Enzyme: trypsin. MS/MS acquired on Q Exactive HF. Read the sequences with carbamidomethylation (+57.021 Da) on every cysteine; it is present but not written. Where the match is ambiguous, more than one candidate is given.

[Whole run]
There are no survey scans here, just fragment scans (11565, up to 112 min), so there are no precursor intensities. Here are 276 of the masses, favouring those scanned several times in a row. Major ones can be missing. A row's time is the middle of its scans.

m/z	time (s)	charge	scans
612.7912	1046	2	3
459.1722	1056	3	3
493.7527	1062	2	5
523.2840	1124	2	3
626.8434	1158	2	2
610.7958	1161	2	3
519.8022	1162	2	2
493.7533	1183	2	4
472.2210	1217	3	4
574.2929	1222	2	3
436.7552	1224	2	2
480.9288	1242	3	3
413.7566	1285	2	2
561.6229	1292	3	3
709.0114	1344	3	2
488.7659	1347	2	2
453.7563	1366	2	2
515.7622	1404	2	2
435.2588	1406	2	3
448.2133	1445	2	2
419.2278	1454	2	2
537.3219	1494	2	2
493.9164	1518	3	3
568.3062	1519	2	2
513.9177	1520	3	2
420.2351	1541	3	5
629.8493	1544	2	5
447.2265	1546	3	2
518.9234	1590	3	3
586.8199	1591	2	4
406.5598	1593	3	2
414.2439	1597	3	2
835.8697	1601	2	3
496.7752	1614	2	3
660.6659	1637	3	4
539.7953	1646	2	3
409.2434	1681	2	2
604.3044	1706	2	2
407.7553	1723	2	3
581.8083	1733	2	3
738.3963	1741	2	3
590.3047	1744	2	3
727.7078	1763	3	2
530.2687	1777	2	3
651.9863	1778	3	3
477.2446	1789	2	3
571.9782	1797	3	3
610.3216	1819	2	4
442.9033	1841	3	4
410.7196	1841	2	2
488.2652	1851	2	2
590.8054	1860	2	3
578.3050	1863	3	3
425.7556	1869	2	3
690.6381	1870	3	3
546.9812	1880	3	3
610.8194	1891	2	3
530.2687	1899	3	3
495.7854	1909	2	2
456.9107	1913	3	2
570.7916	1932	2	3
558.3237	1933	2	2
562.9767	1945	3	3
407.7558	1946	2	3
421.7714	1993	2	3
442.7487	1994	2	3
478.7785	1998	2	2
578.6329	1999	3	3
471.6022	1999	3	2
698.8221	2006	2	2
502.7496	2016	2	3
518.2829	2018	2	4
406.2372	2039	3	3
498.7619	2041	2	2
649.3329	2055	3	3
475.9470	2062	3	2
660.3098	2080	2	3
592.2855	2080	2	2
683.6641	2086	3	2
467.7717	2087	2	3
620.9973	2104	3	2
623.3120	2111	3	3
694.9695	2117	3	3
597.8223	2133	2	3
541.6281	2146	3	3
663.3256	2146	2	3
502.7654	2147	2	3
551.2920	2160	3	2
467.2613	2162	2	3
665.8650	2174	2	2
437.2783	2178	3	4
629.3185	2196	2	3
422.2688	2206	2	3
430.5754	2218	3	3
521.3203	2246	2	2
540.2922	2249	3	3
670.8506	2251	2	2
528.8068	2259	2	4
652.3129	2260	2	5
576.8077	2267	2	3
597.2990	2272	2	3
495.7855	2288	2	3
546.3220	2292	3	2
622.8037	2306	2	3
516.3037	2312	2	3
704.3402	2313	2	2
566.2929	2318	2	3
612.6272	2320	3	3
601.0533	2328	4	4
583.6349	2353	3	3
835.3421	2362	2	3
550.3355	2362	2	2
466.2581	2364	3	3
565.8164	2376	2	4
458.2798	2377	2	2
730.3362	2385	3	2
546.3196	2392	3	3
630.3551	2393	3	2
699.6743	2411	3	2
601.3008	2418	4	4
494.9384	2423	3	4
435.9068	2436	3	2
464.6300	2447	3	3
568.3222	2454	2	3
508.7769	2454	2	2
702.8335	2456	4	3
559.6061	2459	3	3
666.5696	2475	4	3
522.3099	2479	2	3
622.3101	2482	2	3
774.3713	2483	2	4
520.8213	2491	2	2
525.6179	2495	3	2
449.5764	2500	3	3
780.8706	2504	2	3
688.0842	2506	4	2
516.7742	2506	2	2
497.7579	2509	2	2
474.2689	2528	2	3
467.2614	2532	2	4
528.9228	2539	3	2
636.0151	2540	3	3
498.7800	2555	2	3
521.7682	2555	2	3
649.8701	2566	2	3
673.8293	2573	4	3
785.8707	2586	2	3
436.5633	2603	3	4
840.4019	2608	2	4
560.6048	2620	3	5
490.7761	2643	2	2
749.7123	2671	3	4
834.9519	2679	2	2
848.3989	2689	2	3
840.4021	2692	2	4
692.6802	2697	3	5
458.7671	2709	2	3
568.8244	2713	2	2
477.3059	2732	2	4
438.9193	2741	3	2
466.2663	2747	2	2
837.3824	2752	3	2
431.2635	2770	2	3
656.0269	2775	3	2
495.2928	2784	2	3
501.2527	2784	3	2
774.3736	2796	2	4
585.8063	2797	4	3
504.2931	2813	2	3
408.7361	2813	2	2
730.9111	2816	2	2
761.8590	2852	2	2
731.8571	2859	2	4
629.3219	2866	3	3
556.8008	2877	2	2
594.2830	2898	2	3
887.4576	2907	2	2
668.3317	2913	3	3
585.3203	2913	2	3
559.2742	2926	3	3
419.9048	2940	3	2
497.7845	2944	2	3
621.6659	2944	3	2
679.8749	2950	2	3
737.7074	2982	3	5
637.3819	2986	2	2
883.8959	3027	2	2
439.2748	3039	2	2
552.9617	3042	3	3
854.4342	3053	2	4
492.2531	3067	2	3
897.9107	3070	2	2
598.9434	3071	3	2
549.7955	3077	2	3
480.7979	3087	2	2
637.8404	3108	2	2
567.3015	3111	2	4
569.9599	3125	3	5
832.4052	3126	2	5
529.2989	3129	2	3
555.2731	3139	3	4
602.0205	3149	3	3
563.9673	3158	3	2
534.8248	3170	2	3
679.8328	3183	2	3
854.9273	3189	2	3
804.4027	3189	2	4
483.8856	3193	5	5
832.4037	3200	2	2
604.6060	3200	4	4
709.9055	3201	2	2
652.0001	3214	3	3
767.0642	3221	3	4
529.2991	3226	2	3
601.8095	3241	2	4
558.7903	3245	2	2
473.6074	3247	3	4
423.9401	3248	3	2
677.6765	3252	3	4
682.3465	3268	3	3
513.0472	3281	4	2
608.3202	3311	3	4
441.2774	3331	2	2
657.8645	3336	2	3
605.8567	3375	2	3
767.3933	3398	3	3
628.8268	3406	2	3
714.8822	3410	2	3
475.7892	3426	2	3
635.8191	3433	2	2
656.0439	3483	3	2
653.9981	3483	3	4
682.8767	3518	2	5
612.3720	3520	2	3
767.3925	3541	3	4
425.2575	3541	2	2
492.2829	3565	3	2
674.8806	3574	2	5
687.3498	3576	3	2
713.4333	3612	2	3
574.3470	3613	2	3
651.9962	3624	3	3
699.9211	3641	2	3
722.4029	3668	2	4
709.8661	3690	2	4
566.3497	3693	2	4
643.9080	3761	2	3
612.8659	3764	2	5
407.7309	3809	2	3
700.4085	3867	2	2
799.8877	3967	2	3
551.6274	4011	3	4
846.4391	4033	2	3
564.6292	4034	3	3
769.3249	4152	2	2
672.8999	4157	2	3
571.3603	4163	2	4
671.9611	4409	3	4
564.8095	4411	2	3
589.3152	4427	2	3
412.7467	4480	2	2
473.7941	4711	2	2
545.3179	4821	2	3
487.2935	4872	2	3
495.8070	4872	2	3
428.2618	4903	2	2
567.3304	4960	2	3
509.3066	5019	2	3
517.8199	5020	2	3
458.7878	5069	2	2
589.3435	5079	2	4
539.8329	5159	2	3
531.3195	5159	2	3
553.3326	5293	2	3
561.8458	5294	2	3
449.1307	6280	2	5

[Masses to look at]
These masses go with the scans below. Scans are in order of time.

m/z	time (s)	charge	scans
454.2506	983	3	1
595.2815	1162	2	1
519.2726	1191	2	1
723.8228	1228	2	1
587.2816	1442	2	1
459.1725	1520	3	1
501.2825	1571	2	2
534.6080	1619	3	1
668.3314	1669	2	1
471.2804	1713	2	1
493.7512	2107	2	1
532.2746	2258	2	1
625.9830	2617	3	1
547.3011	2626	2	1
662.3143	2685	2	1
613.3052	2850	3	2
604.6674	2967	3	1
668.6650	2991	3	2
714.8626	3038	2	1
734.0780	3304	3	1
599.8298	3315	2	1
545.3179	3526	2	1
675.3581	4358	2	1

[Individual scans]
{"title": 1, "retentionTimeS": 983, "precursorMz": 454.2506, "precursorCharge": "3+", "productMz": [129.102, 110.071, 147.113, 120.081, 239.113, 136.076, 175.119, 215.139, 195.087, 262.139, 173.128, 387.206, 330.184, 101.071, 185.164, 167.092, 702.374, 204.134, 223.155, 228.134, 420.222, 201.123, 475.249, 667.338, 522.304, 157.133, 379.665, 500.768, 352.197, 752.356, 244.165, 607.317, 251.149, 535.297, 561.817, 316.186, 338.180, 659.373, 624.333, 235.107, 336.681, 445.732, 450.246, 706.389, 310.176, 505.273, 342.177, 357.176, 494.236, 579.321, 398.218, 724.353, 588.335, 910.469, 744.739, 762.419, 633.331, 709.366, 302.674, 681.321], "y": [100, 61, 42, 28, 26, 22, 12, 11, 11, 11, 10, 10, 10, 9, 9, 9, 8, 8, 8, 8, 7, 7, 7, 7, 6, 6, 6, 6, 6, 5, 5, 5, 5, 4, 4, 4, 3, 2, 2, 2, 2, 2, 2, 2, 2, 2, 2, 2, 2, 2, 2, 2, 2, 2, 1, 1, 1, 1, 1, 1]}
Rank 1: THLVAHNINVDK
P(correct): 99%
Could also be: nothing close
Ion assignments: y1 = 147.113; y2 = 262.139; y4 = 475.249; y5 = 588.335; y6 = 702.374; y7 2+ = 420.222; y8 = 910.469; y9 2+ = 505.273; y10 2+ = 561.817; b2 = 239.113; b3 = 352.197; b5 = 522.304; b6 2+ = 330.184; b7 2+ = 387.206; b9 2+ = 500.768; y1-H2O = 129.102; internal-NIN = 342.177; imm(H) = 110.071

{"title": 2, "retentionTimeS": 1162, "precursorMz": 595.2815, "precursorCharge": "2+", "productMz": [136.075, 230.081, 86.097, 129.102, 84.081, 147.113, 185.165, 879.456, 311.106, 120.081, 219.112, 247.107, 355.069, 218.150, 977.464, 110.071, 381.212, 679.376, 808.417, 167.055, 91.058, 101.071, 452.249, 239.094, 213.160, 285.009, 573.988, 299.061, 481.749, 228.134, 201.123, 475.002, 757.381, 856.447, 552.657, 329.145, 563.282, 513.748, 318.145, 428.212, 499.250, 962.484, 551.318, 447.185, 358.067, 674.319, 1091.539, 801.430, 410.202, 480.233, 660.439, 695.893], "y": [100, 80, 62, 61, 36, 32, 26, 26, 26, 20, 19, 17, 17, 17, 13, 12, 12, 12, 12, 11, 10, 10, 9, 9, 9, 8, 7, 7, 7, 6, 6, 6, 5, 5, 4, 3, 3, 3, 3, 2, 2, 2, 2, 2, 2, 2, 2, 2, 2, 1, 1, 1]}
Rank 1: YM[+15.9949]AEGAVAYAK
P(correct): 99%
Could also be: nothing close
Ion assignments: y1 = 147.113; y2 = 218.150; y3 = 381.212; y4 = 452.249; y5 = 551.318; y7 = 679.376; y8 = 808.417; y9 = 879.456; y10 2+ = 513.748; b2 = 311.106; y1-H2O = 129.102; y2-NH3 = 201.123; y10-CH4SO 2+ = 481.749; b2-CH4SO = 247.107; b3-CH4SO = 318.145; b4-CH4SO = 447.185; prec-CH4SO 2+ = 563.282; internal-GAV = 228.134; internal-AEGA = 329.145; imm(K-NH3) = 84.081; imm(Y) = 136.075

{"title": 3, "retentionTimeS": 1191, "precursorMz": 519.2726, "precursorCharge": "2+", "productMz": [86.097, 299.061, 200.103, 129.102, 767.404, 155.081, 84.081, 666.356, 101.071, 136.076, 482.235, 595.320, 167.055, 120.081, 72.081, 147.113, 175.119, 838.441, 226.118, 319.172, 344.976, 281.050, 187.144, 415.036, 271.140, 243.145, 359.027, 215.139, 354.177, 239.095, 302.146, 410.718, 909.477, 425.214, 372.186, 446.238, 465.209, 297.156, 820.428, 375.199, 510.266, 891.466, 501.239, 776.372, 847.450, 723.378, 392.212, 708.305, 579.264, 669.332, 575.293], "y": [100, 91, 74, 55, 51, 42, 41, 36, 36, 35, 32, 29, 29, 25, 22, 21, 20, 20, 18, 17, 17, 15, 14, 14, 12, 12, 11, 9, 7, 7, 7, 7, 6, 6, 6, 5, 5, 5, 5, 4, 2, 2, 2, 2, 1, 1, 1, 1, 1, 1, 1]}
Rank 1: GAAATALYGSR
P(correct): 99%
Could also be: nothing close
Ion assignments: y1 = 175.119; y3 = 319.172; y4 = 482.235; y5 = 595.320; y6 = 666.356; y7 = 767.404; y8 = 838.441; y9 = 909.477; b3 = 200.103; b4 = 271.140; b5 = 372.186; y3-NH3 = 302.146; y4-NH3 = 465.209; y7-H2O 2+ = 375.199; y8-H2O = 820.428; y8-H2O 2+ = 410.718; y9-H2O = 891.466; y9-H2O 2+ = 446.238; b5-H2O = 354.177; b6-H2O = 425.214; a2 = 101.071; a4 = 243.145; prec-H2O 2+ = 510.266; imm(L/I) = 86.097; imm(Y) = 136.076

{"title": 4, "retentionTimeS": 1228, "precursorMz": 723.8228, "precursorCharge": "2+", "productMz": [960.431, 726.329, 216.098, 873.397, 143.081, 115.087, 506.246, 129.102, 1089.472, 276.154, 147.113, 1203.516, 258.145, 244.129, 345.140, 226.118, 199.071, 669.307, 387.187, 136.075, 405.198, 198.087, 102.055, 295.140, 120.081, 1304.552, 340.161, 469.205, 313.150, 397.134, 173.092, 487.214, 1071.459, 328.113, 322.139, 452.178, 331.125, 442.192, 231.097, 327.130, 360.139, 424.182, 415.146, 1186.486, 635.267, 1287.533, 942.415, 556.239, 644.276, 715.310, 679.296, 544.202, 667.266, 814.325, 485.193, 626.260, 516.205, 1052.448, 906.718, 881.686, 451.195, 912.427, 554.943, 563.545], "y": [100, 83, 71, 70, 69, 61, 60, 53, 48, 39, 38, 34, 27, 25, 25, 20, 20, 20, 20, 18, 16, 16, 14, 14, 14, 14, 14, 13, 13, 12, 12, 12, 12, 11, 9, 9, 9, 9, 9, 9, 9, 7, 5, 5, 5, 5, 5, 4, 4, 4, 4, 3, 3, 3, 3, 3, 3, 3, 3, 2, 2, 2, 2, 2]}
Rank 1: AATNESFGYTEEK
P(correct): 75%
Could also be: nothing close
Ion assignments: y1 = 147.113; y2 = 276.154; y3 = 405.198; y4 = 506.246; y5 = 669.307; y6 = 726.329; y7 = 873.397; y8 = 960.431; y9 = 1089.472; y10 = 1203.516; y11 = 1304.552; b2 = 143.081; b3 = 244.129; b5 = 487.214; y1-H2O = 129.102; y2-H2O = 258.145; y3-H2O = 387.187; y8-H2O = 942.415; y9-H2O = 1071.459; y10-NH3 = 1186.486; y11-NH3 = 1287.533; y11-NH3 2+ = 644.276; y12-H2O 2+ = 679.296; b3-H2O = 226.118; b4-H2O = 340.161; b5-H2O = 469.205; b6-H2O = 556.239; a2 = 115.087; prec-NH3 2+ = 715.310; internal-AT = 173.092; internal-TN-H2O = 198.087; internal-TN = 216.098; internal-TE = 231.097; internal-GYT = 322.139; internal-TNE-H2O = 327.130; internal-NES = 331.125; internal-TNE = 345.140; internal-TEE = 360.139; imm(E) = 102.055; imm(F) = 120.081; imm(Y) = 136.075

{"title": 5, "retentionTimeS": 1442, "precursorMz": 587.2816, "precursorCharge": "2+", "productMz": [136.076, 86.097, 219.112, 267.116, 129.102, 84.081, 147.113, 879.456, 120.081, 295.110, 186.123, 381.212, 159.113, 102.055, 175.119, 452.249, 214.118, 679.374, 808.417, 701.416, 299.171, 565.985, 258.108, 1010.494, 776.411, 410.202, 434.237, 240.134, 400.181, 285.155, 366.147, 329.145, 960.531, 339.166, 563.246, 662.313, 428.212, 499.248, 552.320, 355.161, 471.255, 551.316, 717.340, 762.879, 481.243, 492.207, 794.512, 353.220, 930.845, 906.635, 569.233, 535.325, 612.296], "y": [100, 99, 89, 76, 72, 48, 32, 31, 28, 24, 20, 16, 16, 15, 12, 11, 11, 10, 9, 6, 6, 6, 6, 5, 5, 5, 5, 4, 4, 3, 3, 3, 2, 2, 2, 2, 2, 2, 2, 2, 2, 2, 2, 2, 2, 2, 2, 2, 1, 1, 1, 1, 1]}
Against scan 2, the neutral mass is about 16.00 Da lighter. Shared peaks include scan 2's y1, y3, y4, y5, y7, y8 and y9. Moved by the same mass: scan 2's b2 to 295.110.
Rank 1: YMAEGAVAYAK
P(correct): 90%
Could also be: nothing close
Ion assignments: y1 = 147.113; y3 = 381.212; y4 = 452.249; y5 = 551.316; y7 = 679.374; y8 = 808.417; y9 = 879.456; y10 = 1010.494; b2 = 295.110; b3 = 366.147; y1-H2O = 129.102; y4-H2O = 434.237; a2 = 267.116; internal-AEG = 258.108; internal-GAVA = 299.171; internal-AEGA = 329.145; imm(K-NH3) = 84.081; imm(E) = 102.055; imm(Y) = 136.076

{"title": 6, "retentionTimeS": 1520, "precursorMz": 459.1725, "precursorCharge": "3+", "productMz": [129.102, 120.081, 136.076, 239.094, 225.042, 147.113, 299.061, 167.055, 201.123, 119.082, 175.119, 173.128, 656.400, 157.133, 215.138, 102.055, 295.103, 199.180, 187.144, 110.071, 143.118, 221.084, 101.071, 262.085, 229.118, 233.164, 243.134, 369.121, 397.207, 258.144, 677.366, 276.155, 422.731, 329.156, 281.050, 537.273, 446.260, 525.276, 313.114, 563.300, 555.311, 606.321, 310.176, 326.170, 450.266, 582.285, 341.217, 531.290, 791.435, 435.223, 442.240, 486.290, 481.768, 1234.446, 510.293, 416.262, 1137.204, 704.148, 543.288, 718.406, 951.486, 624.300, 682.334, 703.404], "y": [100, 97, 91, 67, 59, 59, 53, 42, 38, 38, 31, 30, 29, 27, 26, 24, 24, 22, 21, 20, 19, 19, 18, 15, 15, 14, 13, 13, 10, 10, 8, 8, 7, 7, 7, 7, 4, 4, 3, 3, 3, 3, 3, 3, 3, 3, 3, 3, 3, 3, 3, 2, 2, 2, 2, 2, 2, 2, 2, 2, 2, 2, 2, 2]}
Rank 1: unassigned

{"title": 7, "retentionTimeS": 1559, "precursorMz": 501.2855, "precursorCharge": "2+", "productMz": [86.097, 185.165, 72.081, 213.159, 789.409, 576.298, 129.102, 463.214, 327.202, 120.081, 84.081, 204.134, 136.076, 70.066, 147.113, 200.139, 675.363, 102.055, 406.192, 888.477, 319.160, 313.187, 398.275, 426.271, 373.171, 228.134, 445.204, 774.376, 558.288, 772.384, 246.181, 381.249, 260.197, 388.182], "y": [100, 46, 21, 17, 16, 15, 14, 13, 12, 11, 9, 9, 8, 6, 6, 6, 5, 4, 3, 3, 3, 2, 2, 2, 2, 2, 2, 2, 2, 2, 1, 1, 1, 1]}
Rank 1: IVNVLGSDGK
P(correct): 99%
Could also be: nothing close
Ion assignments: y1 = 147.113; y2 = 204.134; y3 = 319.160; y4 = 406.192; y5 = 463.214; y6 = 576.298; y7 = 675.363; y8 = 789.409; y9 = 888.477; b2 = 213.159; b3 = 327.202; b4 = 426.271; y1-H2O = 129.102; y4-H2O = 388.182; y5-H2O = 445.204; y6-H2O = 558.288; y8-NH3 = 772.384; a2 = 185.165; a4 = 398.275; internal-VNV = 313.187; internal-LGSD = 373.171; imm(V) = 72.081; imm(K-NH3) = 84.081; imm(L/I) = 86.097

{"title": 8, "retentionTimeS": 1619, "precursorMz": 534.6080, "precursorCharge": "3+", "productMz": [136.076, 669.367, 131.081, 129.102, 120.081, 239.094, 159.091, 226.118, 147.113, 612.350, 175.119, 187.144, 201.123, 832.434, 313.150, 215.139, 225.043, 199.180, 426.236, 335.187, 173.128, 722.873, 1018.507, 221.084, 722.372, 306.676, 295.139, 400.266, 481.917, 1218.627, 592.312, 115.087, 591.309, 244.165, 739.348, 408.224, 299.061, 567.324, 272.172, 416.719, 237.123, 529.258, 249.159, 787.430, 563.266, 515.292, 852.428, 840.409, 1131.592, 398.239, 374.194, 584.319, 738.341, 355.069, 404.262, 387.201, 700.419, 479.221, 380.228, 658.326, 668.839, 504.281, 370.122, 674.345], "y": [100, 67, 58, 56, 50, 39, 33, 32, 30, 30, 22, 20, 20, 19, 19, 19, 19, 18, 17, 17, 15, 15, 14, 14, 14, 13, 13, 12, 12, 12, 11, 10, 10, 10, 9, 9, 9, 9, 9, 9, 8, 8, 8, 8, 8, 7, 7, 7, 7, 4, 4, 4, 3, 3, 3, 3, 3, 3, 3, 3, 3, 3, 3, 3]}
Rank 1: SAPQSIWYGPDRPK
P(correct): 99%
Could also be: nothing close
Ion assignments: y1 = 147.113; y2 = 244.165; y3 = 400.266; y4 = 515.292; y5 = 612.350; y5 2+ = 306.676; y6 = 669.367; y6 2+ = 335.187; y7 = 832.434; y7 2+ = 416.719; y8 = 1018.507; y9 = 1131.592; y10 = 1218.627; y12 2+ = 722.372; y12 3+ = 481.917; y1-H2O = 129.102; a2 = 131.081; internal-SI-CO = 173.128; internal-SI = 201.123; internal-PQ = 226.118; internal-PQS-H2O = 295.139; internal-PQS = 313.150; internal-SIW = 387.201; internal-PQSI = 426.236; imm(Y) = 136.076; imm(W) = 159.091; y12 2+ iso1 = 722.873

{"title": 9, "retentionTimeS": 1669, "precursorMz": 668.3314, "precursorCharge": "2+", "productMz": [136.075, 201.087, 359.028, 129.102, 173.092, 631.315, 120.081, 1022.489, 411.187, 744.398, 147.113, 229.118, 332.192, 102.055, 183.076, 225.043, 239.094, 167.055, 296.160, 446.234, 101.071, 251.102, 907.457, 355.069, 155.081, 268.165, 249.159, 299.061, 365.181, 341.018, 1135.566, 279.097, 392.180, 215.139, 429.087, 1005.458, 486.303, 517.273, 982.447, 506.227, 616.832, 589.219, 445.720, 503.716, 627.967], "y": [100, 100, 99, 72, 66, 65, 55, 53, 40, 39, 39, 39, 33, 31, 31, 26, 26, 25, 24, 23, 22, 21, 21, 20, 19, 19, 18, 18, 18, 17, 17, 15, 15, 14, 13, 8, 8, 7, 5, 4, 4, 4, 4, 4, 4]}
Rank 1: EAIDYLNANGQK
P(correct): 99%
Could also be: nothing close
Ion assignments: y1 = 147.113; y3 = 332.192; y4 = 446.234; y5 = 517.273; y6 = 631.315; y7 = 744.398; y8 = 907.457; y9 = 1022.489; y10 = 1135.566; b2 = 201.087; y1-H2O = 129.102; y8-NH3 2+ = 445.720; y9-NH3 = 1005.458; b2-H2O = 183.076; b3-H2O = 296.160; b4-H2O = 411.187; a1 = 102.055; a2 = 173.092; internal-ID = 229.118; internal-DY-CO = 251.102; internal-DY = 279.097; internal-IDY = 392.180; internal-DYLN = 506.227; imm(Q) = 101.071; imm(Y) = 136.075

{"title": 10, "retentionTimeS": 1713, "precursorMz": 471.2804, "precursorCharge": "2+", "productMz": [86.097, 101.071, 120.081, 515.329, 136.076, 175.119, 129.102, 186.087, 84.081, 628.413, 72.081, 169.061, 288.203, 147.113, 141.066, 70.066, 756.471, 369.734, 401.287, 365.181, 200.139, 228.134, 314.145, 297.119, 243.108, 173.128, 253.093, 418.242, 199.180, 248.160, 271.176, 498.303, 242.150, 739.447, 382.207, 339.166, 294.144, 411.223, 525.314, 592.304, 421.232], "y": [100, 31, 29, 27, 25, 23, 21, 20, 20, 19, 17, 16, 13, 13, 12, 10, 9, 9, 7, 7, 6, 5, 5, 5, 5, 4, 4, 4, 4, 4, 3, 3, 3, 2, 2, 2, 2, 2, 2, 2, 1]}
Rank 1: no confident match

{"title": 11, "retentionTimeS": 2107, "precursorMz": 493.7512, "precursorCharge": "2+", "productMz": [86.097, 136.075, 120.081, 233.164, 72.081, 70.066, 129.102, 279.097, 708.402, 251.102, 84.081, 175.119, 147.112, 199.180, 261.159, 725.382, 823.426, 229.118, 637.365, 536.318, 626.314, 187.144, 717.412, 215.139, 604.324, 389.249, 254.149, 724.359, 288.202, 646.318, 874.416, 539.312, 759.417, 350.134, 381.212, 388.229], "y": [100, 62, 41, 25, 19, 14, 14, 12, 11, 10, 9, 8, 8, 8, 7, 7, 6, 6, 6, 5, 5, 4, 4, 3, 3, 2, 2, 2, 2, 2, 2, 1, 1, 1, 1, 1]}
Rank 1: YDATFTLR
P(correct): 99%
Could also be: nothing close
Ion assignments: y1 = 175.119; y2 = 288.202; y3 = 389.249; y4 = 536.318; y5 = 637.365; y6 = 708.402; y7 = 823.426; b2 = 279.097; b3 = 350.134; a2 = 251.102; internal-TL-CO = 187.144; internal-TL = 215.139; imm(L/I) = 86.097; imm(F) = 120.081; imm(Y) = 136.075

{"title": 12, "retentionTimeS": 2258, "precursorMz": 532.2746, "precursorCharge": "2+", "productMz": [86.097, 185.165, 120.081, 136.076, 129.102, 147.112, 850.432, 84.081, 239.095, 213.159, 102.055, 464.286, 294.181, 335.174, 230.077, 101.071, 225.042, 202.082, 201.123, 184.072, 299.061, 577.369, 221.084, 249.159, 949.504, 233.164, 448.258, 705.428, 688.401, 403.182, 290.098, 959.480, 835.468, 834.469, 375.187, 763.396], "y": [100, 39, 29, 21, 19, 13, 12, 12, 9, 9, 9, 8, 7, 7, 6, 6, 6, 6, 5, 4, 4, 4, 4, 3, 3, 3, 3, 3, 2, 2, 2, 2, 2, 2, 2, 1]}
Rank 1: NDEQLGLFK
P(correct): 99%
Could also be: nothing close
Ion assignments: y1 = 147.112; y2 = 294.181; y4 = 464.286; y5 = 577.369; y6 = 705.428; y7 = 834.469; y8 = 949.504; b2 = 230.077; y1-H2O = 129.102; y6-NH3 = 688.401; a2 = 202.082; imm(K-NH3) = 84.081; imm(L/I) = 86.097; imm(Q) = 101.071; imm(E) = 102.055; imm(F) = 120.081; y7 iso1 = 835.468
Further peaks fit a co-eluting peptide: LVSSDIIGMK, charge 2, m/z 531.80; its peaks: b2 = 213.159; y3 = 335.174; y4 = 448.258; y7 = 763.396; y8 = 850.432

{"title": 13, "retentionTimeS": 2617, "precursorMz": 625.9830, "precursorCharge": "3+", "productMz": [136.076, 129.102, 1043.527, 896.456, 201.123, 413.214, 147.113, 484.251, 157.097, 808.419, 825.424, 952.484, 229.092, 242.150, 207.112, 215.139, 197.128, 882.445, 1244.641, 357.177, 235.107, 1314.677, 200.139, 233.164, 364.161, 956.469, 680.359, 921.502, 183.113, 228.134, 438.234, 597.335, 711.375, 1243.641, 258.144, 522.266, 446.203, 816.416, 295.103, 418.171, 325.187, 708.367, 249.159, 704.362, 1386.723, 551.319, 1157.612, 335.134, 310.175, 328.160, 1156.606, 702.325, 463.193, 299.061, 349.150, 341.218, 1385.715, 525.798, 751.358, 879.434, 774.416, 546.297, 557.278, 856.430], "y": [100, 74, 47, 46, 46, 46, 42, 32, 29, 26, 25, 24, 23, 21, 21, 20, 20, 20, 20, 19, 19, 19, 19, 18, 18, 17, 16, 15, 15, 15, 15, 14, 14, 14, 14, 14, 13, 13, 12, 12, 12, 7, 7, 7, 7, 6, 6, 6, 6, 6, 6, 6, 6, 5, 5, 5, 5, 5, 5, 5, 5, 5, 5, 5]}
Rank 1: VGGNYAASLFANNLAHEK
P(correct): 99%
Could also be: nothing close
Ion assignments: y1 = 147.113; y3 = 413.214; y3 2+ = 207.112; y4 = 484.251; y5 = 597.335; y6 = 711.375; y7 = 825.424; y8 = 896.456; y9 = 1043.527; y9 2+ = 522.266; y10 = 1156.606; y11 = 1243.641; y12 = 1314.677; y13 = 1385.715; b2 = 157.097; b4 = 328.160; y2-H2O = 258.144; y8-NH3 = 879.434; b8-H2O = 702.325; a2 = 129.102; internal-SL-H2O = 183.113; internal-NL-CO = 200.139; internal-SL = 201.123; internal-NL = 228.134; internal-NN = 229.092; internal-YA = 235.107; internal-GNY = 335.134; internal-NYA = 349.150; imm(Y) = 136.076; y10 iso1 = 1157.612; y11 iso1 = 1244.641; y13 iso1 = 1386.723

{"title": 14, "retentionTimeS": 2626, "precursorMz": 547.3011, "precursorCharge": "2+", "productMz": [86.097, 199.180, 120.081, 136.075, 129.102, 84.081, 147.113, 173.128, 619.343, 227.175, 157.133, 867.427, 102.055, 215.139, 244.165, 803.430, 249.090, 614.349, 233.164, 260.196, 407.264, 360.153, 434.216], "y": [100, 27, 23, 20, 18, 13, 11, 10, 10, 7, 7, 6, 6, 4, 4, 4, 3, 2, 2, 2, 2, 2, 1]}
Rank 1: IITM[+15.9949]PDFLK
P(correct): 99%
Could also be: nothing close
Ion assignments: y1 = 147.113; y2 = 260.196; y3 = 407.264; y5 = 619.343; y7 = 867.427; y7 2+ = 434.216; b2 = 227.175; y1-H2O = 129.102; y7-CH4SO = 803.430; a2 = 199.180; internal-IT = 215.139; internal-TM[+15.9949] = 249.090; internal-PDF = 360.153; imm(K-NH3) = 84.081; imm(L/I) = 86.097; imm(F) = 120.081

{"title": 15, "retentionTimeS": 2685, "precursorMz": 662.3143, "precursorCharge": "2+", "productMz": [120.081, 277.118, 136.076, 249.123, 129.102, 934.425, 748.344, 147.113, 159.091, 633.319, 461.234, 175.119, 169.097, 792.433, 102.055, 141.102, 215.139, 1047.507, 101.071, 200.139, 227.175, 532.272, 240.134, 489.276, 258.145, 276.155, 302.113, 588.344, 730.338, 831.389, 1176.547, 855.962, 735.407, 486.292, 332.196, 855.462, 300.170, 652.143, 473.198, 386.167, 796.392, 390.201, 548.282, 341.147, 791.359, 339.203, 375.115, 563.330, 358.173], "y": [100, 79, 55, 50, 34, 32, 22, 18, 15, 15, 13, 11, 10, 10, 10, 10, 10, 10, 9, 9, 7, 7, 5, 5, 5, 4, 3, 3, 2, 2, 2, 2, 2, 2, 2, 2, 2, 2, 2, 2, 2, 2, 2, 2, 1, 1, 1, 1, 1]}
Rank 1: FEIWDTAGQEK
P(correct): 99%
Could also be: nothing close
Ion assignments: y1 = 147.113; y2 = 276.155; y4 = 461.234; y5 = 532.272; y6 = 633.319; y7 = 748.344; y8 = 934.425; y9 = 1047.507; y10 = 1176.547; b2 = 277.118; b3 = 390.201; y1-H2O = 129.102; y2-H2O = 258.145; y7-H2O = 730.338; a2 = 249.123; internal-IW = 300.170; internal-WD = 302.113; internal-TAGQ = 358.173; internal-AGQE = 386.167; imm(Q) = 101.071; imm(E) = 102.055; imm(F) = 120.081; imm(W) = 159.091

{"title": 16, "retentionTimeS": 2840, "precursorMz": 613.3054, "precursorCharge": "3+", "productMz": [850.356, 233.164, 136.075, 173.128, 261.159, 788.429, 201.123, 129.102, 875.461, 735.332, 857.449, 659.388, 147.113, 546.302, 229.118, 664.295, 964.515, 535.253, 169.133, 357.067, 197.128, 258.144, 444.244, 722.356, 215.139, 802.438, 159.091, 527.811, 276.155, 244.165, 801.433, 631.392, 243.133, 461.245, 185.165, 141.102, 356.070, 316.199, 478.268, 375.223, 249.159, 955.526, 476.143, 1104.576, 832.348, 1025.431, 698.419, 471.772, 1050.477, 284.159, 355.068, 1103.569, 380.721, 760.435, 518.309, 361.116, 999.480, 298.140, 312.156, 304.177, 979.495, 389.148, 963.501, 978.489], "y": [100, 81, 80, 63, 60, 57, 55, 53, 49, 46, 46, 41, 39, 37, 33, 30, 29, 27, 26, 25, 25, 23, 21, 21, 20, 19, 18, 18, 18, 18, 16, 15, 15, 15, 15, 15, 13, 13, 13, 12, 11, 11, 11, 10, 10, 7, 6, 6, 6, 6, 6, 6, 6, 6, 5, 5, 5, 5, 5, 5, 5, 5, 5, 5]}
Rank 1: FRELLESLDAECVEK
P(correct): 99%
Could also be: nothing close
Ion assignments: y1 = 147.113; y2 = 276.155; y3 = 375.223; y4 = 535.253; y5 = 664.295; y6 = 735.332; y7 = 850.356; y9 = 1050.477; b2 = 304.177; b4 = 546.302; b5 = 659.388; b6 = 788.429; b7 = 875.461; b9 = 1103.569; y1-H2O = 129.102; y2-H2O = 258.144; y7-H2O = 832.348; b7-H2O = 857.449; a4 = 518.309; a5 = 631.392; a6 = 760.435; internal-AEC = 361.116; internal-ECV = 389.148; internal-DAEC = 476.143

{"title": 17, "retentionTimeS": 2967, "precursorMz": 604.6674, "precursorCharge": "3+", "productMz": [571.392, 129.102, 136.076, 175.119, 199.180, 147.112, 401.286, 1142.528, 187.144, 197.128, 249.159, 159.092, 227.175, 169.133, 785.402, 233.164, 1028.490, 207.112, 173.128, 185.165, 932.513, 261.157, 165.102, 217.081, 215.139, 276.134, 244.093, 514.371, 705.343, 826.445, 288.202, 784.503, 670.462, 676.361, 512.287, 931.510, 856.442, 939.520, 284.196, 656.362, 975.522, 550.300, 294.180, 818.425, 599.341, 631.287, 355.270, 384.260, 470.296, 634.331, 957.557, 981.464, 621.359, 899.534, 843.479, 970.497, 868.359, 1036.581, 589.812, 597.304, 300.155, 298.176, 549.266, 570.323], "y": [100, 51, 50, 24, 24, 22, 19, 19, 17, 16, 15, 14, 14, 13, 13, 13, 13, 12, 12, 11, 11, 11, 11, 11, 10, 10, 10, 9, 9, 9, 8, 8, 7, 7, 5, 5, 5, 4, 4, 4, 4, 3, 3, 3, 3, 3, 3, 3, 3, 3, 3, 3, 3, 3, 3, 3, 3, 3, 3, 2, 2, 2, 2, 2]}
Rank 1: KILDEGQ[+0.9840]AGDNVGLLLR
P(correct): 99%
Could also be: nothing close
Ion assignments: y1 = 175.119; y2 = 288.202; y3 = 401.286; y4 = 514.371; y5 = 571.392; y6 = 670.462; y7 = 784.503; y8 = 899.534; b3 = 355.270; b4 = 470.296; b5 = 599.341; b6 = 656.362; b7 = 785.402; b8 = 856.442; b10 = 1028.490; b11 = 1142.528; y3-NH3 = 384.260; y9-NH3 = 939.520; b3-H2O 2+ = 169.133; internal-AGD = 244.093; internal-GLL = 284.196

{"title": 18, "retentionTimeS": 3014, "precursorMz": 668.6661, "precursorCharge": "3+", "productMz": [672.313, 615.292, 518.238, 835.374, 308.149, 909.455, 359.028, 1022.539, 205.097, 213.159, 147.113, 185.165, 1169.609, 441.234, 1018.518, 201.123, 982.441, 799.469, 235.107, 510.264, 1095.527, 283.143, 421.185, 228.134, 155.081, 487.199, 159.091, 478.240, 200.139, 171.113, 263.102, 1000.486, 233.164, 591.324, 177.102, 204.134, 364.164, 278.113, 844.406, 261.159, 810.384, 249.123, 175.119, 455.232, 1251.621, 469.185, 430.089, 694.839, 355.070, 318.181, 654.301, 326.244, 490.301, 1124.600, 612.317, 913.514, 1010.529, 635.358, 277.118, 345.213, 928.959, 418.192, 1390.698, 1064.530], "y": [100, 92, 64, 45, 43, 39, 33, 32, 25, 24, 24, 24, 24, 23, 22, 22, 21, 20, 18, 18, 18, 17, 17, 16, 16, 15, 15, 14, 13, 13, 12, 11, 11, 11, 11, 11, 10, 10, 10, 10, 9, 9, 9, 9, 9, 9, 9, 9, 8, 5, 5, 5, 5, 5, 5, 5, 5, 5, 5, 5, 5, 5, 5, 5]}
Rank 1: FGM[+15.9949]SPSKGVLFYGPPGCGK picked at isotope +2
P(correct): 90%
Could also be: nothing close
Ion assignments: y1 = 147.113; y2 = 204.134; y3 = 364.164; y4 = 421.185; y5 = 518.238; y6 = 615.292; y6 2+ = 308.149; y7 = 672.313; y8 = 835.374; y8 2+ = 418.192; y9 = 982.441; y10 = 1095.527; y12 = 1251.621; b2 = 205.097; a2 = 177.102; internal-GP = 155.081; internal-VL-CO = 185.165; internal-VL = 213.159; internal-LF-CO = 233.164; internal-LF = 261.159; internal-PPGCG = 469.185

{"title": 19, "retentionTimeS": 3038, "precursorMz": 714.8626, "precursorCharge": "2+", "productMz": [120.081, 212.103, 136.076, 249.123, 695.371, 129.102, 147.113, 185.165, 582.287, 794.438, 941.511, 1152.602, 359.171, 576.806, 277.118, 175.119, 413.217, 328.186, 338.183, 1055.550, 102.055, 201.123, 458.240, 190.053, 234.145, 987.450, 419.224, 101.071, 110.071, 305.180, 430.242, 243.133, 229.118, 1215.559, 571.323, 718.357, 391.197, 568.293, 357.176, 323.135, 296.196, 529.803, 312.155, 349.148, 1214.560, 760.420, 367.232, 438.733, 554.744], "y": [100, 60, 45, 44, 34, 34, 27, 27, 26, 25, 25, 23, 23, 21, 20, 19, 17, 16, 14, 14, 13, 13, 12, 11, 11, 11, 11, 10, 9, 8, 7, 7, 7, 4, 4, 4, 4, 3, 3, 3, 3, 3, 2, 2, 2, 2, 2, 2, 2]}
Rank 1: FEPNFVIYNASK
P(correct): 99%
Could also be: nothing close
Ion assignments: y1 = 147.113; y2 = 234.145; y3 = 305.180; y4 = 419.224; y5 = 582.287; y6 = 695.371; y7 = 794.438; y8 = 941.511; y9 = 1055.550; y10 = 1152.602; y10 2+ = 576.806; b2 = 277.118; y1-H2O = 129.102; y10-NH3 2+ = 568.293; a2 = 249.123; internal-PN = 212.103; internal-YNA = 349.148; internal-PNF = 359.171; internal-IYN = 391.197; internal-PNFV = 458.240; internal-PNFVI = 571.323; imm(E) = 102.055; imm(F) = 120.081; imm(Y) = 136.076

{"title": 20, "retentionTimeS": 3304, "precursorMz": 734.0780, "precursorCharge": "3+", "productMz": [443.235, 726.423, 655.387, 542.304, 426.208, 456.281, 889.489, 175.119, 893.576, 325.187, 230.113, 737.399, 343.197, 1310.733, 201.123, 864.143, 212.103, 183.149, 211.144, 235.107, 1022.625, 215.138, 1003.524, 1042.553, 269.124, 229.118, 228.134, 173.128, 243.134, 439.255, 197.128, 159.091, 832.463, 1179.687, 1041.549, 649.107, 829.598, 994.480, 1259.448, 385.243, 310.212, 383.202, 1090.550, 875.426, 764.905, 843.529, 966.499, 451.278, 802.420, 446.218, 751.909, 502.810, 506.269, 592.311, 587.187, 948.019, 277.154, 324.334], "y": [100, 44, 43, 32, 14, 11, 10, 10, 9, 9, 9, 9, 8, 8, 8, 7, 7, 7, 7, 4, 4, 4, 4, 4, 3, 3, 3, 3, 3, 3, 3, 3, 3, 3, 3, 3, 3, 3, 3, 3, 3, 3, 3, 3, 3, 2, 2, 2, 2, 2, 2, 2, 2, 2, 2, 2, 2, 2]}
Rank 1: AASLLKPLVESSNYALVPGNR picked at isotope +1
P(correct): 99%
Could also be: nothing close
Ion assignments: y1 = 175.119; y4 = 443.235; y5 = 542.304; y6 = 655.387; y7 = 726.423; y8 = 889.489; y9 = 1003.524; b3 = 230.113; b4 = 343.197; b5 = 456.281; b9 = 893.576; b10 = 1022.625; b13 = 1310.733; b14 2+ = 737.399; y4-NH3 = 426.208; b3-H2O = 212.103; b4-H2O = 325.187; b10-H2O 2+ = 502.810; internal-SL-CO = 173.128; internal-PL-CO = 183.149; internal-VP = 197.128; internal-SL = 201.123; internal-PL = 211.144; internal-VE = 229.118; internal-YA = 235.107; internal-PGN = 269.124; internal-PLV = 310.212; internal-ASLL = 385.243; internal-PLVE = 439.255

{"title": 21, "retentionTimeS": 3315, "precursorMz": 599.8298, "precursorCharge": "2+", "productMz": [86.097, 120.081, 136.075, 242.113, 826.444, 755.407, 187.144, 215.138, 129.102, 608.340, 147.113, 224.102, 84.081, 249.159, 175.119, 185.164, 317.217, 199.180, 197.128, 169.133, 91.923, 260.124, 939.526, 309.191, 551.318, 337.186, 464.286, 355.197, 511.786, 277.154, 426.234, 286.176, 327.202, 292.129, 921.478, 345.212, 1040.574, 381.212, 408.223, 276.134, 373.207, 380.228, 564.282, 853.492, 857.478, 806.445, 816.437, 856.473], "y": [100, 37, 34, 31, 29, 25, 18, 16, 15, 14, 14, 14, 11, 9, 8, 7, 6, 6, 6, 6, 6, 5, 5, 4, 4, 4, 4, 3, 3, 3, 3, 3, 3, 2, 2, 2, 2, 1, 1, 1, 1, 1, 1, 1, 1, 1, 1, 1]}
Rank 1: GTTLAFGSFGIK
P(correct): 99%
Could also be: nothing close
Ion assignments: y1 = 147.113; y3 = 317.217; y4 = 464.286; y5 = 551.318; y6 = 608.340; y7 = 755.407; y8 = 826.444; y9 = 939.526; y10 = 1040.574; b3 = 260.124; b4 = 373.207; y1-H2O = 129.102; y10-H2O 2+ = 511.786; b3-H2O = 242.113; b4-H2O = 355.197; b5-H2O = 426.234; a4 = 345.212; internal-TL-CO = 187.144; internal-TL-H2O = 197.128; internal-TL = 215.138; internal-AFG = 276.134; internal-TLA = 286.176; internal-FGS = 292.129; imm(K-NH3) = 84.081; imm(L/I) = 86.097; imm(F) = 120.081

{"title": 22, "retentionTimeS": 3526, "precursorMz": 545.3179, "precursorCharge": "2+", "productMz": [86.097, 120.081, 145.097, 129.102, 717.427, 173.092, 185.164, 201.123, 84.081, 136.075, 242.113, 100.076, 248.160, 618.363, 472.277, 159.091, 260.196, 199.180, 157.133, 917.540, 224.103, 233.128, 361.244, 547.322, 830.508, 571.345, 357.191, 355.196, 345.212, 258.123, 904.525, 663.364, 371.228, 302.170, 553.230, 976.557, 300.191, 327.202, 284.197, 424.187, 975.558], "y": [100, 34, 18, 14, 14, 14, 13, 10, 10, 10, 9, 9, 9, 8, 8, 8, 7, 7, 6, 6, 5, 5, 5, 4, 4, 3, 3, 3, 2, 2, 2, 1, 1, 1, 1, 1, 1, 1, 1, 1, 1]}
Rank 1: ATSIVAWLTK
P(correct): 99%
Could also be: nothing close
Ion assignments: y2 = 248.160; y3 = 361.244; y4 = 547.322; y5 = 618.363; y6 = 717.427; y7 = 830.508; y8 = 917.540; b2 = 173.092; b5 = 472.277; y1-H2O = 129.102; b3-H2O = 242.113; b4-H2O = 355.196; a2 = 145.097; internal-SI = 201.123; internal-AW = 258.123; internal-IVA = 284.197; internal-SIV = 300.191; internal-TSI = 302.170; internal-VAW = 357.191; internal-SIVA = 371.228; imm(K-NH3) = 84.081; imm(L/I) = 86.097; imm(W) = 159.091

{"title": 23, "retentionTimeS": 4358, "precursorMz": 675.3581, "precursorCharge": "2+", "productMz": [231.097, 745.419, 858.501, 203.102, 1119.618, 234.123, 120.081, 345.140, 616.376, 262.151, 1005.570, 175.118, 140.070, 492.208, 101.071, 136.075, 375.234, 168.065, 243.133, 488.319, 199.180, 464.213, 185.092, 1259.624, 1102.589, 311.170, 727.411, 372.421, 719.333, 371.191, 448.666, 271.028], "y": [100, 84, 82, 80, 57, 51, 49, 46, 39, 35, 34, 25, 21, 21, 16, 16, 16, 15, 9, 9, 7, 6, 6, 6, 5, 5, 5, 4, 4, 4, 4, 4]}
Rank 1: TENFLEQLISR
P(correct): 99%
Could also be: nothing close
Ion assignments: y1 = 175.118; y2 = 262.151; y3 = 375.234; y4 = 488.319; y5 = 616.376; y6 = 745.419; y7 = 858.501; y8 = 1005.570; y9 = 1119.618; b2 = 231.097; b3 = 345.140; b4 = 492.208; y6-H2O = 727.411; y9-NH3 = 1102.589; a2 = 203.102; a4 = 464.213; internal-LE = 243.133; internal-LEQ = 371.191; imm(Q) = 101.071; imm(F) = 120.081

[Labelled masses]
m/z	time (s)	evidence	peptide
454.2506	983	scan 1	THLVAHNINVDK
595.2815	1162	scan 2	YM[+15.9949]AEGAVAYAK
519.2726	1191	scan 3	GAAATALYGSR
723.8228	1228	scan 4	AATNESFGYTEEK (uncertain)
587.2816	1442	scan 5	YMAEGAVAYAK
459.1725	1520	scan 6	no label
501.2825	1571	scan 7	IVNVLGSDGK
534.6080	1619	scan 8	SAPQSIWYGPDRPK
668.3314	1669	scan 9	EAIDYLNANGQK
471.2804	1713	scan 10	no label
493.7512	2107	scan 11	YDATFTLR
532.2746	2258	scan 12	NDEQLGLFK
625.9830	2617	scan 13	VGGNYAASLFANNLAHEK
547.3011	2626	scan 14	IITM[+15.9949]PDFLK
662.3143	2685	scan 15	FEIWDTAGQEK
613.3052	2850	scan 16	FRELLESLDAECVEK
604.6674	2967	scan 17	KILDEGQ[+0.9840]AGDNVGLLLR
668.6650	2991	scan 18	FGM[+15.9949]SPSKGVLFYGPPGCGK picked at isotope +2
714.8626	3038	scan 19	FEPNFVIYNASK
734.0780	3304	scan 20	AASLLKPLVESSNYALVPGNR picked at isotope +1
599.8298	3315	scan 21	GTTLAFGSFGIK
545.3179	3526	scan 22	ATSIVAWLTK
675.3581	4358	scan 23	TENFLEQLISR